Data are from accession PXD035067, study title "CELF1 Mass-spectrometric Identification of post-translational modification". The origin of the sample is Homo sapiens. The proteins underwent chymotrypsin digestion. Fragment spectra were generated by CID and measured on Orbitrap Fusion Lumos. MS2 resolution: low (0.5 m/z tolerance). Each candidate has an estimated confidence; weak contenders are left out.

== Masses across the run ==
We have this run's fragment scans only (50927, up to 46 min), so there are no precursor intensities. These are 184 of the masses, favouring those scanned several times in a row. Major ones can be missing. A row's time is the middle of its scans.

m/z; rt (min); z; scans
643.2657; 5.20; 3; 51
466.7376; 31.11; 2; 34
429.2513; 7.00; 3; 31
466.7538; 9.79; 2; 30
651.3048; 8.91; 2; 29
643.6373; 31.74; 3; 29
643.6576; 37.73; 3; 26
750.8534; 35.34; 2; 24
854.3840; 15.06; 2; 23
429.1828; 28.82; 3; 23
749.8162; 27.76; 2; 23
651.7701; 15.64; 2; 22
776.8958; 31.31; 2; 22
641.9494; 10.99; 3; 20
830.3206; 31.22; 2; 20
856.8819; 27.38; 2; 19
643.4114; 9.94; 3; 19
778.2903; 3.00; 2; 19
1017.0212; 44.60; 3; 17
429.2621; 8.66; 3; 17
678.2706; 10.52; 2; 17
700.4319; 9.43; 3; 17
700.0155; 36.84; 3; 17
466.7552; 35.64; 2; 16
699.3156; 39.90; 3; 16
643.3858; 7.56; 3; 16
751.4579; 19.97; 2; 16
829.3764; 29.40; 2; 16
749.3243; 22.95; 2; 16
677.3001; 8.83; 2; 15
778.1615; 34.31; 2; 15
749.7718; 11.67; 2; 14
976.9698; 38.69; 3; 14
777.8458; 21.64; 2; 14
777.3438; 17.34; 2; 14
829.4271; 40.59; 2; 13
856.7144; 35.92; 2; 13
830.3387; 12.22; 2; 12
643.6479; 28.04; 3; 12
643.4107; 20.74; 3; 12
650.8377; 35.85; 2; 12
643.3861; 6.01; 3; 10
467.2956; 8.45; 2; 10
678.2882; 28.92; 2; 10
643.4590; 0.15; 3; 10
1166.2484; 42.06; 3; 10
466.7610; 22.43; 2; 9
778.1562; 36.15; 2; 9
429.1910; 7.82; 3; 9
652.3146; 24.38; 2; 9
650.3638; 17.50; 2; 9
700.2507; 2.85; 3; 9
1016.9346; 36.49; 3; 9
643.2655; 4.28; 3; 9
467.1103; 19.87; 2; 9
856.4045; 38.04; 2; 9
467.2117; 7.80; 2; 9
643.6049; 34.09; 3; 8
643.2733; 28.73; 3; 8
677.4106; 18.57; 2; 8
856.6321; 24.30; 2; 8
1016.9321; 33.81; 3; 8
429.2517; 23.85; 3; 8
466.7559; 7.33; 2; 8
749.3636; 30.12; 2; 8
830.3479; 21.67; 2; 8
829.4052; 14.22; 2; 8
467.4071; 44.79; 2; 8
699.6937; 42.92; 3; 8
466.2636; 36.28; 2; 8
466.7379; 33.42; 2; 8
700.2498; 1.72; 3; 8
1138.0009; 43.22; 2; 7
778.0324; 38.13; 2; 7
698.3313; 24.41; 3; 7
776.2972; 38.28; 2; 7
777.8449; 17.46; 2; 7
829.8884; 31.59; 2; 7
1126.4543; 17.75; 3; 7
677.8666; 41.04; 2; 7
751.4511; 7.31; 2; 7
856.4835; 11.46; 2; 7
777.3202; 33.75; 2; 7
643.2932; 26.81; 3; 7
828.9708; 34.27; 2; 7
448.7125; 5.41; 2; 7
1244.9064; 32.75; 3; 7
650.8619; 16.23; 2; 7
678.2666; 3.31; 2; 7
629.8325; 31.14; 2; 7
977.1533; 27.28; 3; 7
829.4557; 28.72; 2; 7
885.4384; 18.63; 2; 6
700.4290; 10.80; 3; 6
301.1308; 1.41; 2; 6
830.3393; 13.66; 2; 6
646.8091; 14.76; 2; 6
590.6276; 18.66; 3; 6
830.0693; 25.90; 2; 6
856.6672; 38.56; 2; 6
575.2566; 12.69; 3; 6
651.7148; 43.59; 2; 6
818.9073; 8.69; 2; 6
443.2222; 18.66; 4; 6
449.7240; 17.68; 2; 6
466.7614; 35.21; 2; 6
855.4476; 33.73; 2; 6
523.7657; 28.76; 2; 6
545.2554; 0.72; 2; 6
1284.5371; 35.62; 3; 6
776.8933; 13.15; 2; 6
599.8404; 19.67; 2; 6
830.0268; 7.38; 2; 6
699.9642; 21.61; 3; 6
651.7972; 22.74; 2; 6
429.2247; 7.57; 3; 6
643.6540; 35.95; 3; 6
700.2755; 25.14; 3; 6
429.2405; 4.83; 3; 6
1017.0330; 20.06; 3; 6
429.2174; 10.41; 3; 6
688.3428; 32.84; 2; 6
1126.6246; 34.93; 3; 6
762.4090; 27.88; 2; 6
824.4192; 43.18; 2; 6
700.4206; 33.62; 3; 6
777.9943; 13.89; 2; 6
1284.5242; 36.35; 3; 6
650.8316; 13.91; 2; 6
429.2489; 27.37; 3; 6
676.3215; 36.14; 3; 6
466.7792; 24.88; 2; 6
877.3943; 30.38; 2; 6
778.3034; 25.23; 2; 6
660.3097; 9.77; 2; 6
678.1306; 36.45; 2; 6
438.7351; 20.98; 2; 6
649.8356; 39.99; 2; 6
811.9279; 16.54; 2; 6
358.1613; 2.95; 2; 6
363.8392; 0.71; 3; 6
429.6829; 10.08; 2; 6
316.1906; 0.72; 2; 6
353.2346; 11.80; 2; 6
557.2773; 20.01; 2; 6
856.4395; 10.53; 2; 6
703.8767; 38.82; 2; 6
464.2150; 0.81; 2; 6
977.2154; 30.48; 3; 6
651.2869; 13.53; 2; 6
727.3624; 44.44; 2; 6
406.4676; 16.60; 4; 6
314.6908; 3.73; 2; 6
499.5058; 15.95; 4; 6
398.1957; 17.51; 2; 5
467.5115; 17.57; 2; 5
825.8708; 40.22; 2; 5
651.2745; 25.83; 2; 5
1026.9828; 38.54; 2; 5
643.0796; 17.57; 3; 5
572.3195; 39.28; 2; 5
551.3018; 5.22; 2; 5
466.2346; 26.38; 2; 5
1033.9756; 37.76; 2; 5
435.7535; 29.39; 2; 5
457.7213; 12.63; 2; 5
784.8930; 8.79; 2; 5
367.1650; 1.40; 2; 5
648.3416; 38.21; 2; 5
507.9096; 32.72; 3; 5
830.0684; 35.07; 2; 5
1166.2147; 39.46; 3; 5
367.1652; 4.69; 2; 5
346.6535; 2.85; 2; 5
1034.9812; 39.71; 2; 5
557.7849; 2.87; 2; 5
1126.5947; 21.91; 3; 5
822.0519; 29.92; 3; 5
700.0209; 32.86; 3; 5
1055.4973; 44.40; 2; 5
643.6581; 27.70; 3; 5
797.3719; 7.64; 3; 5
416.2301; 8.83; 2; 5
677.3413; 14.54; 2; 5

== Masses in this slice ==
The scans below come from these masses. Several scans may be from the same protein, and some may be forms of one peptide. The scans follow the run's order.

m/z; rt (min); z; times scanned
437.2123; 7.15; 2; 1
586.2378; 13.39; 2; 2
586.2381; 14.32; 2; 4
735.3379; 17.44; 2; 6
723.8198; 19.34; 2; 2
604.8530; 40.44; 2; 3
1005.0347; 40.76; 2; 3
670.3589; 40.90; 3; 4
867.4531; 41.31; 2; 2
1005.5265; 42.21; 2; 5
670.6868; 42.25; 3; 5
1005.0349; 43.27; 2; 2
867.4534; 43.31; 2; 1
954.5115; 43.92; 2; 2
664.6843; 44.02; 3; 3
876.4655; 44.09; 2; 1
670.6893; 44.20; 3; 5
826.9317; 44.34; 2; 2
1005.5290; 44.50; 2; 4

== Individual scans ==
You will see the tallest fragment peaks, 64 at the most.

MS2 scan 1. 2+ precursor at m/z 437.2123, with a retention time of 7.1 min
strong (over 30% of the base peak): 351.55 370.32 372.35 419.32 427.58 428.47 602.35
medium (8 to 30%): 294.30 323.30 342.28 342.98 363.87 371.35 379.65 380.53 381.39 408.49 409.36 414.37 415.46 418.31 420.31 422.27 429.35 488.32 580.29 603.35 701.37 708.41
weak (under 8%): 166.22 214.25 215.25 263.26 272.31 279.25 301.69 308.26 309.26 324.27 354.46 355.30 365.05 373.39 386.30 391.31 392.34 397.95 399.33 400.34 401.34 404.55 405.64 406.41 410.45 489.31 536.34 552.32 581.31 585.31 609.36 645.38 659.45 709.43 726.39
Fragment annotation: 166.22 y1 +F, 294.30 y2 +K, 488.32 y4 +GH, 602.35 y5 +N, 701.37 y6 +V, 351.55 y6^2, 272.31 b3 +GDV, 386.30 b4 +N, 580.29 b6 +GH, 708.41 b7 +K, 585.31 y5-NH3, 552.32 a6, 428.47 precursor-H2O^2, 489.31 y4 13C, 581.31 b6 13C, 603.35 y5 13C, 709.43 b7 13C
Interpretation: GDVNGHKF
Conf.: 99%
Source protein: Green fluorescent protein (GFP, P42212, Aequorea victoria)

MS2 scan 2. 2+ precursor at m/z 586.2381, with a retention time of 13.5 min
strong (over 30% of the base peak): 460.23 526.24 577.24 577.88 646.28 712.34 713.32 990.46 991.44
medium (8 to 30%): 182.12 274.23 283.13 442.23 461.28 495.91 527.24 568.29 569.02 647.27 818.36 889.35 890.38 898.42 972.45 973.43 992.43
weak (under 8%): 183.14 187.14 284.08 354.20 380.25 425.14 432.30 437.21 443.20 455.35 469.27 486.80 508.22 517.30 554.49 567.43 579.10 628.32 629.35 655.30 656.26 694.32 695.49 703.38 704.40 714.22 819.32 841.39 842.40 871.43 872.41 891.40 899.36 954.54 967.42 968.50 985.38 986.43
Fragment annotation: 182.12 y1 +Y, 283.13 y2 +T, 354.20 y3 +A, 469.27 y4 +D, 526.24 y5 +G, 655.30 y6 +E, 712.34 y7 +G, 841.39 y8 +E, 898.42 y9 +G, 985.38 y10 +S, 187.14 b2 +SV, 274.23 b3 +S, 460.23 b5 +GE, 517.30 b6 +G, 646.28 b7 +E, 703.38 b8 +G, 818.36 b9 +D, 889.35 b10 +A, 990.46 b11 +T, 508.22 y5-H2O, 694.32 y7-H2O, 967.42 y10-H2O, 442.23 b5-H2O, 628.32 b7-H2O, 871.43 b10-H2O, 972.45 b11-H2O, 577.24 precursor-H2O^2, 461.28 b5 13C, 527.24 y5 13C, 629.35 b7-H2O 13C, 647.27 b7 13C, 656.26 y6 13C, 704.40 b8 13C, 713.32 y7 13C, 819.32 b9 13C, 842.40 y8 13C, 890.38 b10 13C, 899.36 y9 13C, 973.43 b11-H2O 13C, 986.43 y10 13C, 991.44 b11 13C
Interpretation: SVSGEGEGDATY
Conf.: 99%
Source protein: Green fluorescent protein (GFP, P42212, Aequorea victoria)

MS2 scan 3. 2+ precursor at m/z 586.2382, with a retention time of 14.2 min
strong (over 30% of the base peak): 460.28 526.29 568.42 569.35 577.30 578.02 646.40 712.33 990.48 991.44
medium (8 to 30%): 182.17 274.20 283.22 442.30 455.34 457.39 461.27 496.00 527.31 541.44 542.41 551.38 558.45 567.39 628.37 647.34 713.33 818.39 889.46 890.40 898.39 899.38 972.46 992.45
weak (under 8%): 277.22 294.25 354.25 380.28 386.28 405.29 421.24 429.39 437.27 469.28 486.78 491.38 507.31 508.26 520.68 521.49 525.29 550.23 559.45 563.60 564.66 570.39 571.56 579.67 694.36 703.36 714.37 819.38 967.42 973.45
Same precursor as scan 2. The peaks in common include that scan's b11, y1, y2, y3, y4, y5, y7 and y9.
Fragment annotation: 182.17 y1 +Y, 283.22 y2 +T, 354.25 y3 +A, 469.28 y4 +D, 526.29 y5 +G, 712.33 y7 +GE, 898.39 y9 +GE, 274.20 b3 +SVS, 460.28 b5 +GE, 646.40 b7 +GE, 703.36 b8 +G, 818.39 b9 +D, 889.46 b10 +A, 990.48 b11 +T, 694.36 y7-H2O, 967.42 y10-H2O, 442.30 b5-H2O, 628.37 b7-H2O, 972.46 b11-H2O, 577.30 precursor-H2O^2, 461.27 b5 13C, 527.31 y5 13C, 647.34 b7 13C, 713.33 y7 13C, 819.38 b9 13C, 890.40 b10 13C, 899.38 y9 13C, 973.45 b11-H2O 13C, 991.44 b11 13C
Interpretation: SVSGEGEGDATY
Conf.: 99%
Source protein: Green fluorescent protein (GFP, P42212, Aequorea victoria)

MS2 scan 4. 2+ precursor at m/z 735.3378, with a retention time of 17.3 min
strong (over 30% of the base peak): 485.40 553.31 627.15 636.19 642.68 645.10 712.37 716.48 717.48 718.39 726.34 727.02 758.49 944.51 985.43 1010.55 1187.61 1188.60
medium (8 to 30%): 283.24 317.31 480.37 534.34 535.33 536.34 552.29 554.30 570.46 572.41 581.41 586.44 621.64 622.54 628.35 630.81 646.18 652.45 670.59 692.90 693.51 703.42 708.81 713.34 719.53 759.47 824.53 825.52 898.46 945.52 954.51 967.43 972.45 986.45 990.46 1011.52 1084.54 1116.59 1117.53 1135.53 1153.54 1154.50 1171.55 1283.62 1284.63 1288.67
Compared with scan 3, this peptide measures about 298.20 Da heavier. The peaks in common include that scan's b8 and b11. Moved by the same mass: scan 3's y1 to 480.37 (y4 here), y2 to 581.41 (y5 here), y3 to 652.45 (y6 here), y5 to 824.53 (y8 here), y7 to 1010.55 (y10 here).
Fragment annotation: 317.31 y3 +GKL, 480.37 y4 +Y, 581.41 y5 +T, 652.45 y6 +A, 824.53 y8 +GD, 1010.55 y10 +GE, 570.46 y11^2 +E, 1283.62 y13 +SG, 642.68 y13^2, 703.42 b8, 990.46 b11 +DAT, 1153.54 b12 +Y, 972.45 b11-H2O, 1135.53 b12-H2O, 726.34 precursor-H2O^2, 825.52 y8 13C, 1011.52 y10 13C, 1154.50 b12 13C
Interpretation: SVSGEGEGDATYGKL
Conf.: 99%
Source protein: Green fluorescent protein (GFP, P42212, Aequorea victoria)

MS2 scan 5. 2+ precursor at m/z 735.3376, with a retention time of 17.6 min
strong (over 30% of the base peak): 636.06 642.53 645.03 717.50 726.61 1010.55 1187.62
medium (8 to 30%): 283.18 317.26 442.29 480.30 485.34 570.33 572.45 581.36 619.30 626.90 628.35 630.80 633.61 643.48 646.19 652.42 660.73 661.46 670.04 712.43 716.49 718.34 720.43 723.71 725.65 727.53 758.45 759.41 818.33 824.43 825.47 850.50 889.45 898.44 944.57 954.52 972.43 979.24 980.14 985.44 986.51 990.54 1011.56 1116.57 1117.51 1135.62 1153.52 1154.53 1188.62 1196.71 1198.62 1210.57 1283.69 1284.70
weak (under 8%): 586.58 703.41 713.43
The same precursor as scan 4 and at about the same time. Recurring here: that scan's y4, y5, y6, y8, y10, y11^2, y13 and y13^2.
Fragment annotation: 317.26 y3 +GKL, 480.30 y4 +Y, 581.36 y5 +T, 652.42 y6 +A, 824.43 y8 +GD, 1010.55 y10 +GE, 570.33 y11^2 +E, 1196.71 y12 +G, 1283.69 y13 +S, 642.53 y13^2, 703.41 b8, 818.33 b9 +D, 889.45 b10 +A, 990.54 b11 +T, 1153.52 b12 +Y, 1210.57 b13 +G, 670.04 b14^2 +K, 442.29 b5-H2O, 628.35 b7-H2O, 972.43 b11-H2O, 726.61 precursor-H2O^2, 825.47 y8 13C, 1011.56 y10 13C, 1154.53 b12 13C, 1284.70 y13 13C
Interpretation: SVSGEGEGDATYGKL
Conf.: 99%
Source protein: Green fluorescent protein (GFP, P42212, Aequorea victoria)

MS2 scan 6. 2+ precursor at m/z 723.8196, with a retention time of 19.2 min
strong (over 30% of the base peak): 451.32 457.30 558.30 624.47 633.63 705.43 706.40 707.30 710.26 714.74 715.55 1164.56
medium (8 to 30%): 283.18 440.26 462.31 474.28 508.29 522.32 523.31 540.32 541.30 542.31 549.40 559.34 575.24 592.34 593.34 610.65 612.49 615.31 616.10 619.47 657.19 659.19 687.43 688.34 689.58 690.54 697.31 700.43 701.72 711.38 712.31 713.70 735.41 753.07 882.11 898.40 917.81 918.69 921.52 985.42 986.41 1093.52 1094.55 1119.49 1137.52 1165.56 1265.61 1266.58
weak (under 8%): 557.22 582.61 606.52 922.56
Against scan 3, this peptide measures about 275.16 Da heavier. The peaks in common include scan 3's y2, y7 and y9. Shifted by that mass: scan 3's b3 to 549.40 (b5 here), b5 to 735.41 (b7 here), b7 to 921.52 (b9 here), b9 to 1093.52 (b11 here), b10 to 1164.56 (b12 here).
Fragment annotation: 283.18 y2 +TY, 712.31 y7, 898.40 y9 +GE, 985.42 y10 +S, 462.31 b4, 549.40 b5 +S, 606.52 b6 +G, 735.41 b7 +E, 921.52 b9 +GE, 1093.52 b11 +GD, 1164.56 b12 +A, 582.61 b12^2, 1265.61 b13 +T, 714.74 precursor-H2O^2, 922.56 b9 13C, 986.41 y10 13C, 1094.55 b11 13C, 1165.56 b12 13C, 1266.58 b13 13C
Interpretation: KFSVSGEGEGDATY
Conf.: 99%
Source protein: Green fluorescent protein (GFP, P42212, Aequorea victoria)

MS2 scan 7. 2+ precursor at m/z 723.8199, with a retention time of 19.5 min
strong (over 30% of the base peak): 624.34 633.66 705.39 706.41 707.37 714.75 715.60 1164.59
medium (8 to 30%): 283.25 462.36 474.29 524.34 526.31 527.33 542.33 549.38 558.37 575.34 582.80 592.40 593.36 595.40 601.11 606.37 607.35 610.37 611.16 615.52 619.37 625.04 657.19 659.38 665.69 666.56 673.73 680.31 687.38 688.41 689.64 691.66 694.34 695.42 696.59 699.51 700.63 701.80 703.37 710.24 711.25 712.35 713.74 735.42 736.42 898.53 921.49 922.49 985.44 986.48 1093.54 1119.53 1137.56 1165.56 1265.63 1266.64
The same precursor as scan 6 and at about the same time. The peaks in common include that scan's b9, b11, b12, b13, y2, y7, y9 and y10.
Fragment annotation: 283.25 y2 +TY, 526.31 y5 +GDA, 712.35 y7 +GE, 898.53 y9 +GE, 985.44 y10 +S, 462.36 b4, 549.38 b5 +S, 606.37 b6 +G, 735.42 b7 +E, 921.49 b9 +GE, 1093.54 b11 +GD, 1164.59 b12 +A, 1265.63 b13 +T, 633.66 b13^2, 694.34 y7-H2O, 714.75 precursor-H2O^2, 736.42 b7 13C, 922.49 b9 13C, 986.48 y10 13C, 1165.56 b12 13C, 1266.64 b13 13C
Interpretation: KFSVSGEGEGDATY
Conf.: 99%
Source protein: Green fluorescent protein (GFP, P42212, Aequorea victoria)

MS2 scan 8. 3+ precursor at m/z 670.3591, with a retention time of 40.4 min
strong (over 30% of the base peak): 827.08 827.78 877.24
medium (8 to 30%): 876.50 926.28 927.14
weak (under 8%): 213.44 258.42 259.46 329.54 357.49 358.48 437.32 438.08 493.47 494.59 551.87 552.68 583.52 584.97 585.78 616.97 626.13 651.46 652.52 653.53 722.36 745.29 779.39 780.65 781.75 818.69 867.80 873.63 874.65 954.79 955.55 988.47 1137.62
Fragment annotation: 873.63 y8, 722.36 y13^2, 827.08 y15^2 +PI, 876.50 y16^2 +V, 584.97 y16^3, 926.28 y17^2 +V, 954.79 y18^2 +G, 258.42 b3 +TGV, 357.49 b4 +V, 329.54 a4, 358.48 b4 13C, 874.65 y8 13C
Interpretation: TGVVPILVELDGDVNGHKF
Conf.: 90%
Source protein: Green fluorescent protein (GFP, P42212, Aequorea victoria)

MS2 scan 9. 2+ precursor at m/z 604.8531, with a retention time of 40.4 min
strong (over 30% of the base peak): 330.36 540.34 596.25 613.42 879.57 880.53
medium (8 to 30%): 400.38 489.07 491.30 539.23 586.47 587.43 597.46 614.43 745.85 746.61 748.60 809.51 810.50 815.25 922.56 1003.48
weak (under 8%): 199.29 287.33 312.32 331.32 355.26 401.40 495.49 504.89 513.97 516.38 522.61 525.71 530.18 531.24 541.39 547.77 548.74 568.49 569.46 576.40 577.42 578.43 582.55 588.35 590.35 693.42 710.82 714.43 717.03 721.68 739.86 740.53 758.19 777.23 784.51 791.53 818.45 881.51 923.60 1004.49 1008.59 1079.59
Fragment annotation: 330.36 y3 +PTL, 516.38 y4 +W, 613.42 y5 +P, 809.51 y7 +PV, 922.56 y8 +L, 287.33 b3 +TGK, 400.38 b4 +L, 693.42 b7 +PVP, 879.57 b8 +W, 489.07 b9^2 +P, 312.32 y3-H2O, 791.53 y7-H2O, 568.49 a6, 596.25 precursor-H2O^2, 401.40 b4 13C, 614.43 y5 13C, 810.50 y7 13C, 880.53 b8 13C, 923.60 y8 13C
Interpretation: TGKLPVPWPTL
Conf.: 99%
Source protein: Green fluorescent protein (GFP, P42212, Aequorea victoria)

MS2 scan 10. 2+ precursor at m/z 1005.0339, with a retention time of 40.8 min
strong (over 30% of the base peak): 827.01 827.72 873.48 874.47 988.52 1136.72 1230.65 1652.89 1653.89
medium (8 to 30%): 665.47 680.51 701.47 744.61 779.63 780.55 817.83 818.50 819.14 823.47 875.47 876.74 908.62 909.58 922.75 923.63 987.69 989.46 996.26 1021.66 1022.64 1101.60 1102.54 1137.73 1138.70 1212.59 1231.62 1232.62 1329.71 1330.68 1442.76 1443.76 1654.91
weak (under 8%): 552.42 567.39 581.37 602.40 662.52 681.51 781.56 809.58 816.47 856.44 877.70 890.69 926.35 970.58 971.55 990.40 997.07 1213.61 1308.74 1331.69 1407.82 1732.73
Same neutral mass as scan 8, at another charge and at about the same time. Recurring here: that scan's y8, y15^2, y16^2 and y17^2.
Fragment annotation: 602.40 y5, 701.47 y6 +V, 816.47 y7 +D, 873.48 y8 +G, 988.52 y9 +D, 1101.60 y10 +L, 1230.65 y11 +E, 1329.71 y12 +V, 665.47 y12^2, 1442.76 y13 +L, 1652.89 y15 +PI, 827.01 y15^2, 876.74 y16^2 +V, 926.35 y17^2 +V, 567.39 b6, 680.51 b7 +L, 779.63 b8 +V, 908.62 b9 +E, 1021.66 b10 +L, 1136.72 b11 +D, 1308.74 b13 +GD, 1407.82 b14 +V, 922.75 b18^2, 856.44 y8-NH3, 970.58 y9-H2O, 971.55 y9-NH3, 1212.59 y11-H2O, 662.52 b7-H2O, 890.69 b9-H2O, 996.26 precursor-H2O^2, 681.51 b7 13C, 874.47 y8 13C, 909.58 b9 13C, 989.46 y9 13C, 1022.64 b10 13C, 1102.54 y10 13C, 1137.73 b11 13C, 1231.62 y11 13C, 1330.68 y12 13C, 1443.76 y13 13C, 1653.89 y15 13C
Interpretation: TGVVPILVELDGDVNGHKF
Conf.: 99%
Source protein: Green fluorescent protein (GFP, P42212, Aequorea victoria)

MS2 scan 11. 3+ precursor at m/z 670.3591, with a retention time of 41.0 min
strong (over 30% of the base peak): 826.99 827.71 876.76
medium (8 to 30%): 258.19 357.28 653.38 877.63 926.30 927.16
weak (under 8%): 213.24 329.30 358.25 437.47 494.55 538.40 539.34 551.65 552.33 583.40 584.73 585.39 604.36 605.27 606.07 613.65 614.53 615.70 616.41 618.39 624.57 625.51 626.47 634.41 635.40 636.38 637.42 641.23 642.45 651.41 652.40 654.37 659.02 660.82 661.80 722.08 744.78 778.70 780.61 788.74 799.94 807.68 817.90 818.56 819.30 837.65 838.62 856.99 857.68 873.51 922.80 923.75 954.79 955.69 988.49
The same precursor as scan 8. The peaks in common include scan 8's b3, b4, y8, y15^2, y16^2, y17^2 and y18^2.
Fragment annotation: 873.51 y8, 826.99 y15^2, 876.76 y16^2 +V, 926.30 y17^2 +V, 954.79 y18^2 +G, 258.19 b3 +TGV, 357.28 b4 +V, 585.39 y5-NH3, 329.30 a4, 358.25 b4 13C
Interpretation: TGVVPILVELDGDVNGHKF
Conf.: 99%
Source protein: Green fluorescent protein (GFP, P42212, Aequorea victoria)

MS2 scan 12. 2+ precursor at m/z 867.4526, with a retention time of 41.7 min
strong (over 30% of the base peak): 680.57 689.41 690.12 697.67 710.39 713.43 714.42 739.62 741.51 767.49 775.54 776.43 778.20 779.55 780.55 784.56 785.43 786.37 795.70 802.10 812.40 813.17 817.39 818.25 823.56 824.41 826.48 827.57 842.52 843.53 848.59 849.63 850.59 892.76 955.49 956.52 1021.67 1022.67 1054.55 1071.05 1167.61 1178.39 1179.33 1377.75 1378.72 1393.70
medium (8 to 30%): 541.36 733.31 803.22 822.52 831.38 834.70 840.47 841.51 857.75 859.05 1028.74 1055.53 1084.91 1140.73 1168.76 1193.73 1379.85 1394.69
Compared with scan 10, the neutral mass is about 275.16 Da lighter. The peaks in common include that scan's b7, b8 and b10. Moved by the same mass: that scan's y7 to 541.36 (y5 here), y9 to 713.43 (y7 here), y10 to 826.48 (y8 here), y11 to 955.49 (y9 here), y12 to 1054.55 (y10 here).
Fragment annotation: 541.36 y5, 713.43 y7 +DG, 826.48 y8 +L, 955.49 y9 +E, 1054.55 y10 +V, 1167.61 y11 +L, 1377.75 y13 +PI, 689.41 y13^2, 680.57 b7, 779.55 b8 +V, 1021.67 b10 +EL, 1193.73 b12 +DG, 714.42 y7 13C, 1022.67 b10 13C, 1055.53 y10 13C, 1378.72 y13 13C
Interpretation: TGVVPILVELDGDVNGH
Conf.: 99%
Source protein: Green fluorescent protein (GFP, P42212, Aequorea victoria)

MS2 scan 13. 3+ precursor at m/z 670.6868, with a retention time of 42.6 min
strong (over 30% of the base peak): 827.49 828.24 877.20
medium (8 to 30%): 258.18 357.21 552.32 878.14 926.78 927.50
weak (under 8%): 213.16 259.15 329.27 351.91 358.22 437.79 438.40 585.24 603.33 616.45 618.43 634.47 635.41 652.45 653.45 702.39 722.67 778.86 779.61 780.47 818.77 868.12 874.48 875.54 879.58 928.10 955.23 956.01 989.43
Against scan 8, the neutral mass is about 0.98 Da heavier. Shared peaks include scan 8's b3, b4, y15^2, y17^2 and y18^2.
Fragment annotation: 603.33 y5, 351.91 y6^2 +V, 874.48 y8 +GD, 437.79 y8^2, 989.43 y9 +D, 827.49 y15^2, 877.20 y16^2 +V, 926.78 y17^2 +V, 955.23 y18^2 +G, 258.18 b3 +TGV, 357.21 b4 +V, 329.27 a4, 652.45 a7, 358.22 b4 13C, 875.54 y8 13C
Interpretation: TGVVPILVELDGDVN[+0.9840]GHKF
Conf.: 95%
Source protein: Green fluorescent protein (GFP, P42212, Aequorea victoria)

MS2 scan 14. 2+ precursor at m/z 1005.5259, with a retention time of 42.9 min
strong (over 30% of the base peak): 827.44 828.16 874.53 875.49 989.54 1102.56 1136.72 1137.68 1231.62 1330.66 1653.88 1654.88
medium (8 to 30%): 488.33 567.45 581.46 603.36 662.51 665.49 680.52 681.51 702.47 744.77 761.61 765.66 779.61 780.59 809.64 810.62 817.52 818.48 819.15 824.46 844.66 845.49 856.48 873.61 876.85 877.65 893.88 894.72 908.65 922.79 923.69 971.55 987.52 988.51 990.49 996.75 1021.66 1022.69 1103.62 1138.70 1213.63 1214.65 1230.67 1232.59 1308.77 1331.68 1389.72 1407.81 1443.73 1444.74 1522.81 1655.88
The same neutral mass as scan 13, at another charge and at about the same time. The peaks in common include that scan's y5, y8, y9 and y15^2.
Fragment annotation: 488.33 y4, 603.36 y5 +N[+0.9840], 702.47 y6 +V, 817.52 y7 +D, 874.53 y8 +G, 989.54 y9 +D, 1102.56 y10 +L, 1231.62 y11 +E, 1330.66 y12 +V, 1443.73 y13 +L, 1653.88 y15 +PI, 827.44 y15^2, 567.45 b6, 680.52 b7 +L, 779.61 b8 +V, 908.65 b9 +E, 1021.66 b10 +L, 1136.72 b11 +D, 1308.77 b13 +GD, 1407.81 b14 +V, 1522.81 b15 +N[+0.9840], 856.48 y8-H2O, 1213.63 y11-H2O, 662.51 b7-H2O, 761.61 b8-H2O, 1389.72 b14-H2O, 996.75 precursor-H2O^2, 681.51 b7 13C, 875.49 y8 13C, 990.49 y9 13C, 1022.69 b10 13C, 1103.62 y10 13C, 1137.68 b11 13C, 1214.65 y11-H2O 13C, 1232.59 y11 13C, 1331.68 y12 13C, 1444.74 y13 13C, 1654.88 y15 13C
Interpretation: TGVVPILVELDGDVN[+0.9840]GHKF
Conf.: 98%
Source protein: Green fluorescent protein (GFP, P42212, Aequorea victoria)

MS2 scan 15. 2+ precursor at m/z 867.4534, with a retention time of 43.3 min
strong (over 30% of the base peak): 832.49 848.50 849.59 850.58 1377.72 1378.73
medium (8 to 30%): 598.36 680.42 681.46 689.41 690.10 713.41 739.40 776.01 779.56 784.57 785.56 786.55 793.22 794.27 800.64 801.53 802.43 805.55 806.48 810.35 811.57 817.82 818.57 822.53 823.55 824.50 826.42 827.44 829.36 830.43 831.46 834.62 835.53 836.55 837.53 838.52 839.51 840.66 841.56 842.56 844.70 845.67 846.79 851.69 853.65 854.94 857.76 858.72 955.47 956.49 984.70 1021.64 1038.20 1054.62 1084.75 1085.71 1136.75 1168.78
The same precursor as scan 12, but 2 min later. Recurring here: scan 12's b8, b10, y7, y8, y9, y10, y13 and y13^2.
Fragment annotation: 598.36 y6, 713.41 y7 +D, 826.42 y8 +L, 955.47 y9 +E, 1054.62 y10 +V, 1377.72 y13 +PIL, 689.41 y13^2, 680.42 b7, 779.56 b8 +V, 1021.64 b10 +EL, 1136.75 b11 +D, 858.72 precursor-H2O^2, 1378.73 y13 13C
Interpretation: TGVVPILVELDGDVNGH
Conf.: 90%
Source protein: Green fluorescent protein (GFP, P42212, Aequorea victoria)

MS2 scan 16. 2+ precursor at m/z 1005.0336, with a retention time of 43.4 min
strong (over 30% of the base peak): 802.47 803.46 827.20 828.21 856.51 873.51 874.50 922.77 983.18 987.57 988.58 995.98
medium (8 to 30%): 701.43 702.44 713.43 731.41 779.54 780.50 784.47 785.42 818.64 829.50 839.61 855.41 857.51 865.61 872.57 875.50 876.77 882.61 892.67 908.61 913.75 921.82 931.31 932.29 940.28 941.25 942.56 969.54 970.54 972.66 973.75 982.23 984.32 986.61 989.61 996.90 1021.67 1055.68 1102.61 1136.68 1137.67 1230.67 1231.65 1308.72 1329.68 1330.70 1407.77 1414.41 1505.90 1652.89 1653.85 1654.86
The same precursor as scan 10, but 3 min later. Shared peaks include scan 10's y6, y8, y9, y11, y12, y15, y15^2 and y16^2.
Fragment annotation: 701.43 y6, 873.51 y8 +GD, 988.58 y9 +D, 1230.67 y11 +EL, 1329.68 y12 +V, 1652.89 y15 +PIL, 827.20 y15^2, 876.77 y16^2 +V, 779.54 b8, 908.61 b9 +E, 1021.67 b10 +L, 1136.68 b11 +D, 1308.72 b13 +GD, 1407.77 b14 +V, 922.77 b18^2, 855.41 y8-H2O, 856.51 y8-NH3, 995.98 precursor-H2O^2, 857.51 y8-NH3 13C, 989.61 y9 13C, 1137.67 b11 13C, 1231.65 y11 13C
Interpretation: TGVVPILVELDGDVNGHKF
Conf.: 99%
Source protein: Green fluorescent protein (GFP, P42212, Aequorea victoria)

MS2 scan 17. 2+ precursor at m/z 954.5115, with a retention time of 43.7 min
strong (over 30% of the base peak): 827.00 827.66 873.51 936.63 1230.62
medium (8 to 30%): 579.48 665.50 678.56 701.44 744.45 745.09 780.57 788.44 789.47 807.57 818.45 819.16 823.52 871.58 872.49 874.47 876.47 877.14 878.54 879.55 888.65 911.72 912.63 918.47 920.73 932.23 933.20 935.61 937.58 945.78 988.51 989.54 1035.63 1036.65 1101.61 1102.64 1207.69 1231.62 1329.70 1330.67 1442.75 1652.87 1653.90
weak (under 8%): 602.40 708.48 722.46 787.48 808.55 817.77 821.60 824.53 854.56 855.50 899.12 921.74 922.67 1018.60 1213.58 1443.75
Relative to scan 16, this peptide measures about 101.04 Da lighter. Recurring here: that scan's y6, y8, y9, y11, y12, y15, y15^2 and y16^2. Shifted by that mass: that scan's b8 to 678.56 (b7 here), b9 to 807.57 (b8 here), b10 to 920.73 (b9 here), b11 to 1035.63 (b10 here), b13 to 1207.69 (b12 here).
Fragment annotation: 602.40 y5, 701.44 y6 +V, 873.51 y8 +GD, 988.51 y9 +D, 1101.61 y10 +L, 1230.62 y11 +E, 1329.70 y12 +V, 665.50 y12^2, 1442.75 y13 +L, 1652.87 y15 +PI, 827.00 y15^2, 876.47 y16^2 +V, 579.48 b6, 678.56 b7 +V, 807.57 b8 +E, 920.73 b9 +L, 1035.63 b10 +D, 1207.69 b12 +GD, 855.50 y8-H2O, 1213.58 y11-NH3, 789.47 b8-H2O, 1018.60 b10-NH3, 945.78 precursor-H2O^2, 808.55 b8 13C, 874.47 y8 13C, 921.74 b9 13C, 989.54 y9 13C, 1036.65 b10 13C, 1102.64 y10 13C, 1231.62 y11 13C, 1330.67 y12 13C, 1443.75 y13 13C, 1653.90 y15 13C
Interpretation: GVVPILVELDGDVNGHKF
Conf.: 99%
Source protein: Green fluorescent protein (GFP, P42212, Aequorea victoria)

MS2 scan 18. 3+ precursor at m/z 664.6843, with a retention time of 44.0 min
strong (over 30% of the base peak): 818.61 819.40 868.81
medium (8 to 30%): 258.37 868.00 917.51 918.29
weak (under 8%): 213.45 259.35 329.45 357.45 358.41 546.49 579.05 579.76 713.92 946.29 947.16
Fragment annotation: 818.61 y15^2, 868.00 y16^2 +V, 917.51 y17^2 +V, 946.29 y18^2 +G, 258.37 b3 +TGV, 357.45 b4 +V, 358.41 b4 13C
Interpretation: TGVVPILVELDGDVN[-17.0265]GHKF
Conf.: 30%
Source protein: Green fluorescent protein (GFP, P42212, Aequorea victoria), if the peptide is right

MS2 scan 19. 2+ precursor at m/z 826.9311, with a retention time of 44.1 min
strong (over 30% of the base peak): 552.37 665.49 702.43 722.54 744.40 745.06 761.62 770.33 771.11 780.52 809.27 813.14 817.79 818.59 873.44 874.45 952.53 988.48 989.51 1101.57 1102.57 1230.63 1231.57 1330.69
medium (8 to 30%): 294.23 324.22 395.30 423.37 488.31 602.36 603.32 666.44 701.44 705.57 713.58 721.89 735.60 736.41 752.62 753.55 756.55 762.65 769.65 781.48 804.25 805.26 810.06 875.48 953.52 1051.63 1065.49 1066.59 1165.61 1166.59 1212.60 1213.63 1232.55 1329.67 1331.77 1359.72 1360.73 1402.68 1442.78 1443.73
Compared with scan 17, the neutral mass is about 255.16 Da lighter. The peaks in common include scan 17's y5, y6, y8, y9, y10, y11, y12 and y13. Shifted by that mass: that scan's b6 to 324.22 (b3 here), b7 to 423.37 (b4 here), b8 to 552.37 (b5 here), b9 to 665.49 (b6 here), b10 to 780.52 (b7 here).
Fragment annotation: 294.23 y2 +KF, 488.31 y4 +GH, 602.36 y5 +N, 701.44 y6 +V, 873.44 y8 +GD, 988.48 y9 +D, 1101.57 y10 +L, 1230.63 y11 +E, 1329.67 y12 +V, 1442.78 y13 +L, 721.89 y13^2, 324.22 b3 +PIL, 423.37 b4 +V, 552.37 b5 +E, 665.49 b6 +L, 780.52 b7 +D, 952.53 b9 +GD, 1051.63 b10 +V, 1165.61 b11 +N, 1359.72 b13 +GH, 744.40 b14^2 +K, 1212.60 y11-H2O, 1213.63 y11-NH3, 395.30 a4, 817.79 precursor-H2O^2, 666.44 b6 13C, 781.48 b7 13C, 953.52 b9 13C, 1360.73 b13 13C
Interpretation: PILVELDGDVNGHKF
Conf.: 99%
Source protein: Green fluorescent protein (GFP, P42212, Aequorea victoria)

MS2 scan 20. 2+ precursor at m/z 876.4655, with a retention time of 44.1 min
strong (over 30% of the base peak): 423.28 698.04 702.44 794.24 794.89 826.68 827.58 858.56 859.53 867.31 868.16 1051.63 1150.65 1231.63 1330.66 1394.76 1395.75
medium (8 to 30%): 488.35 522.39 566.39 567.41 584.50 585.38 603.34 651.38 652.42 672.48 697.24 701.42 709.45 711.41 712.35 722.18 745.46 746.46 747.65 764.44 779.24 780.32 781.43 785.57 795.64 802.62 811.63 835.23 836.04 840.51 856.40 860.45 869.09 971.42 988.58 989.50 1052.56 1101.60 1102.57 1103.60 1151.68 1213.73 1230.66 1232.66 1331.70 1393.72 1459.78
Against scan 19, this peptide measures about 99.07 Da heavier. Shared peaks include that scan's y4, y6, y9, y10 and y11. Moved by the same mass: that scan's b3 to 423.28 (b4 here), b4 to 522.39 (b5 here), b5 to 651.38 (b6 here), b6 to 764.44 (b7 here), b9 to 1051.63 (b10 here).
Fragment annotation: 488.35 y4, 701.42 y6 +VN, 988.58 y9 +DGD, 1101.60 y10 +L, 1230.66 y11 +E, 423.28 b4, 522.39 b5 +V, 651.38 b6 +E, 764.44 b7 +L, 1051.63 b10 +DGD, 1150.65 b11 +V, 856.40 y8-NH3, 971.42 y9-NH3, 867.31 precursor-H2O^2, 1052.56 b10 13C, 1151.68 b11 13C
Interpretation: VPILVELDGDVNGHKF
Conf.: 99%
Source protein: Green fluorescent protein (GFP, P42212, Aequorea victoria)

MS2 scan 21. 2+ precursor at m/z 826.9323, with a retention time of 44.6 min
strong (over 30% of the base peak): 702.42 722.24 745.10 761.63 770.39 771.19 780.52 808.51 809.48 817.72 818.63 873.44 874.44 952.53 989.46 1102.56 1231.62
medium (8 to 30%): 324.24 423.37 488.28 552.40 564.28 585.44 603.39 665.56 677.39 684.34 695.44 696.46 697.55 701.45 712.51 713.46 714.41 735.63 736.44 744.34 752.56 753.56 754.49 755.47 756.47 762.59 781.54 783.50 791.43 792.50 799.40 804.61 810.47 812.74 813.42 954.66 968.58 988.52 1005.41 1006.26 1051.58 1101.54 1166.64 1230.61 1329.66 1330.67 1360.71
The same precursor as scan 19 and at about the same time. Recurring here: scan 19's y4, y6, y8, y9, y10, y11, y12 and y13^2.
Fragment annotation: 488.28 y4, 701.45 y6 +VN, 873.44 y8 +GD, 988.52 y9 +D, 1101.54 y10 +L, 1230.61 y11 +E, 1329.66 y12 +V, 722.24 y13^2 +L, 324.24 b3 +PIL, 423.37 b4 +V, 552.40 b5 +E, 780.52 b7 +LD, 952.53 b9 +GD, 1051.58 b10 +V, 799.40 y7-NH3, 752.56 a7, 665.56 b6 or y12^2, 817.72 precursor-H2O^2, 781.54 b7 13C
Interpretation: PILVELDGDVNGHKF
Conf.: 99%
Source protein: Green fluorescent protein (GFP, P42212, Aequorea victoria)

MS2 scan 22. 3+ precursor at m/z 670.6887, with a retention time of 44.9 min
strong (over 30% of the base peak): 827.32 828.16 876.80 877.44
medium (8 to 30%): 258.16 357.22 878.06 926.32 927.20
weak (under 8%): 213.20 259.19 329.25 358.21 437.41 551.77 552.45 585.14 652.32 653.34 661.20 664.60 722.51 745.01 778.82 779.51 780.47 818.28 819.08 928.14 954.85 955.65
The same precursor as scan 13, but 2 min later. Shared peaks include that scan's b3, b4, y15^2, y16^2, y17^2 and y18^2.
Fragment annotation: 551.77 y10^2, 827.32 y15^2, 876.80 y16^2 +V, 926.32 y17^2 +V, 954.85 y18^2 +G, 258.16 b3 +TGV, 357.22 b4 +V, 329.25 a4, 358.21 b4 13C
Interpretation: TGVVPILVELDGDVN[+0.9840]GHKF
Conf.: 80%
Source protein: Green fluorescent protein (GFP, P42212, Aequorea victoria), if the peptide is right

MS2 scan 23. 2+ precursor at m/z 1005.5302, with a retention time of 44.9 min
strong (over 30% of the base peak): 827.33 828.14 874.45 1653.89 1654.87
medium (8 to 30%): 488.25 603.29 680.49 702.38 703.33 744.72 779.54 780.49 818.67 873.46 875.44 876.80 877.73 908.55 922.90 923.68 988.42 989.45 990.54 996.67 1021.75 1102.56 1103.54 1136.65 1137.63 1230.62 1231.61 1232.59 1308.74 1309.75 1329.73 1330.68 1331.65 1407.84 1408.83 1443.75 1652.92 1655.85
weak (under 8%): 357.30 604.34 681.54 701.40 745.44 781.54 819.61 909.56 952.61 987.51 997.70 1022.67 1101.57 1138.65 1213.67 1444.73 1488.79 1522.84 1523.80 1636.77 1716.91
The same neutral mass as scan 13, at another charge, but 2 min later. The peaks in common include that scan's b4, y5, y8, y9 and y15^2.
Fragment annotation: 488.25 y4, 603.29 y5 +N[+0.9840], 702.38 y6 +V, 874.45 y8 +GD, 989.45 y9 +D, 1102.56 y10 +L, 1231.61 y11 +E, 1330.68 y12 +V, 1443.75 y13 +L, 1653.89 y15 +PI, 827.33 y15^2, 357.30 b4, 680.49 b7 +PIL, 779.54 b8 +V, 908.55 b9 +E, 1021.75 b10 +L, 1136.65 b11 +D, 1308.74 b13 +GD, 1407.84 b14 +V, 1522.84 b15 +N[+0.9840], 1716.91 b17 +GH, 1213.67 y11-H2O, 1636.77 y15-NH3, 818.67 y15-H2O^2, 996.67 precursor-H2O^2, 604.34 y5 13C, 681.54 b7 13C, 703.33 y6 13C, 875.44 y8 13C, 909.56 b9 13C, 990.54 y9 13C, 1022.67 b10 13C, 1103.54 y10 13C, 1137.63 b11 13C, 1232.59 y11 13C, 1309.75 b13 13C, 1331.65 y12 13C, 1408.83 b14 13C, 1444.73 y13 13C, 1523.80 b15 13C, 1654.87 y15 13C
Interpretation: TGVVPILVELDGDVN[+0.9840]GHKF
Conf.: 98%
Source protein: Green fluorescent protein (GFP, P42212, Aequorea victoria)

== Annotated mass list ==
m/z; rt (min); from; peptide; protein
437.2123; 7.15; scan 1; GDVNGHKF; GFP
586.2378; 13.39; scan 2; SVSGEGEGDATY; GFP
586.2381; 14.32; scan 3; SVSGEGEGDATY; GFP
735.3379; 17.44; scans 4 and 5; SVSGEGEGDATYGKL; GFP
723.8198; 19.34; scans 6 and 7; KFSVSGEGEGDATY; GFP
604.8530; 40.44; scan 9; TGKLPVPWPTL; GFP
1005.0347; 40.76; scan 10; TGVVPILVELDGDVNGHKF; GFP
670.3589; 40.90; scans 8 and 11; TGVVPILVELDGDVNGHKF; GFP
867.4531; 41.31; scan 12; TGVVPILVELDGDVNGH; GFP
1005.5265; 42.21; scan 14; TGVVPILVELDGDVN[+0.9840]GHKF; GFP
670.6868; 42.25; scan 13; TGVVPILVELDGDVN[+0.9840]GHKF; GFP
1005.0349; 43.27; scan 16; TGVVPILVELDGDVNGHKF; GFP
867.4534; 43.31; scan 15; TGVVPILVELDGDVNGH; GFP
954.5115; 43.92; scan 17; GVVPILVELDGDVNGHKF; GFP
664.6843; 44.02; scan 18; TGVVPILVELDGDVN[-17.0265]GHKF (only a guess); GFP, if the peptide is right
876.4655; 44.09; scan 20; VPILVELDGDVNGHKF; GFP
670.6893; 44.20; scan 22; TGVVPILVELDGDVN[+0.9840]GHKF (uncertain); GFP, if the peptide is right
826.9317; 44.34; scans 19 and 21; PILVELDGDVNGHKF; GFP
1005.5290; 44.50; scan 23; TGVVPILVELDGDVN[+0.9840]GHKF; GFP

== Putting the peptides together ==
- Scans 1, 2, 3, 4, 5, 6, 7, 8, 9, 10, 11, 12, 13, 14, 15, 16, 17, 19, 20, 21 and 23: 10 peptides of Green fluorescent protein (GFP, P42212, Aequorea victoria). These scans cover residues 9-42 and 50-60 of its 238 residues. Scans 18 and 22 may belong here too.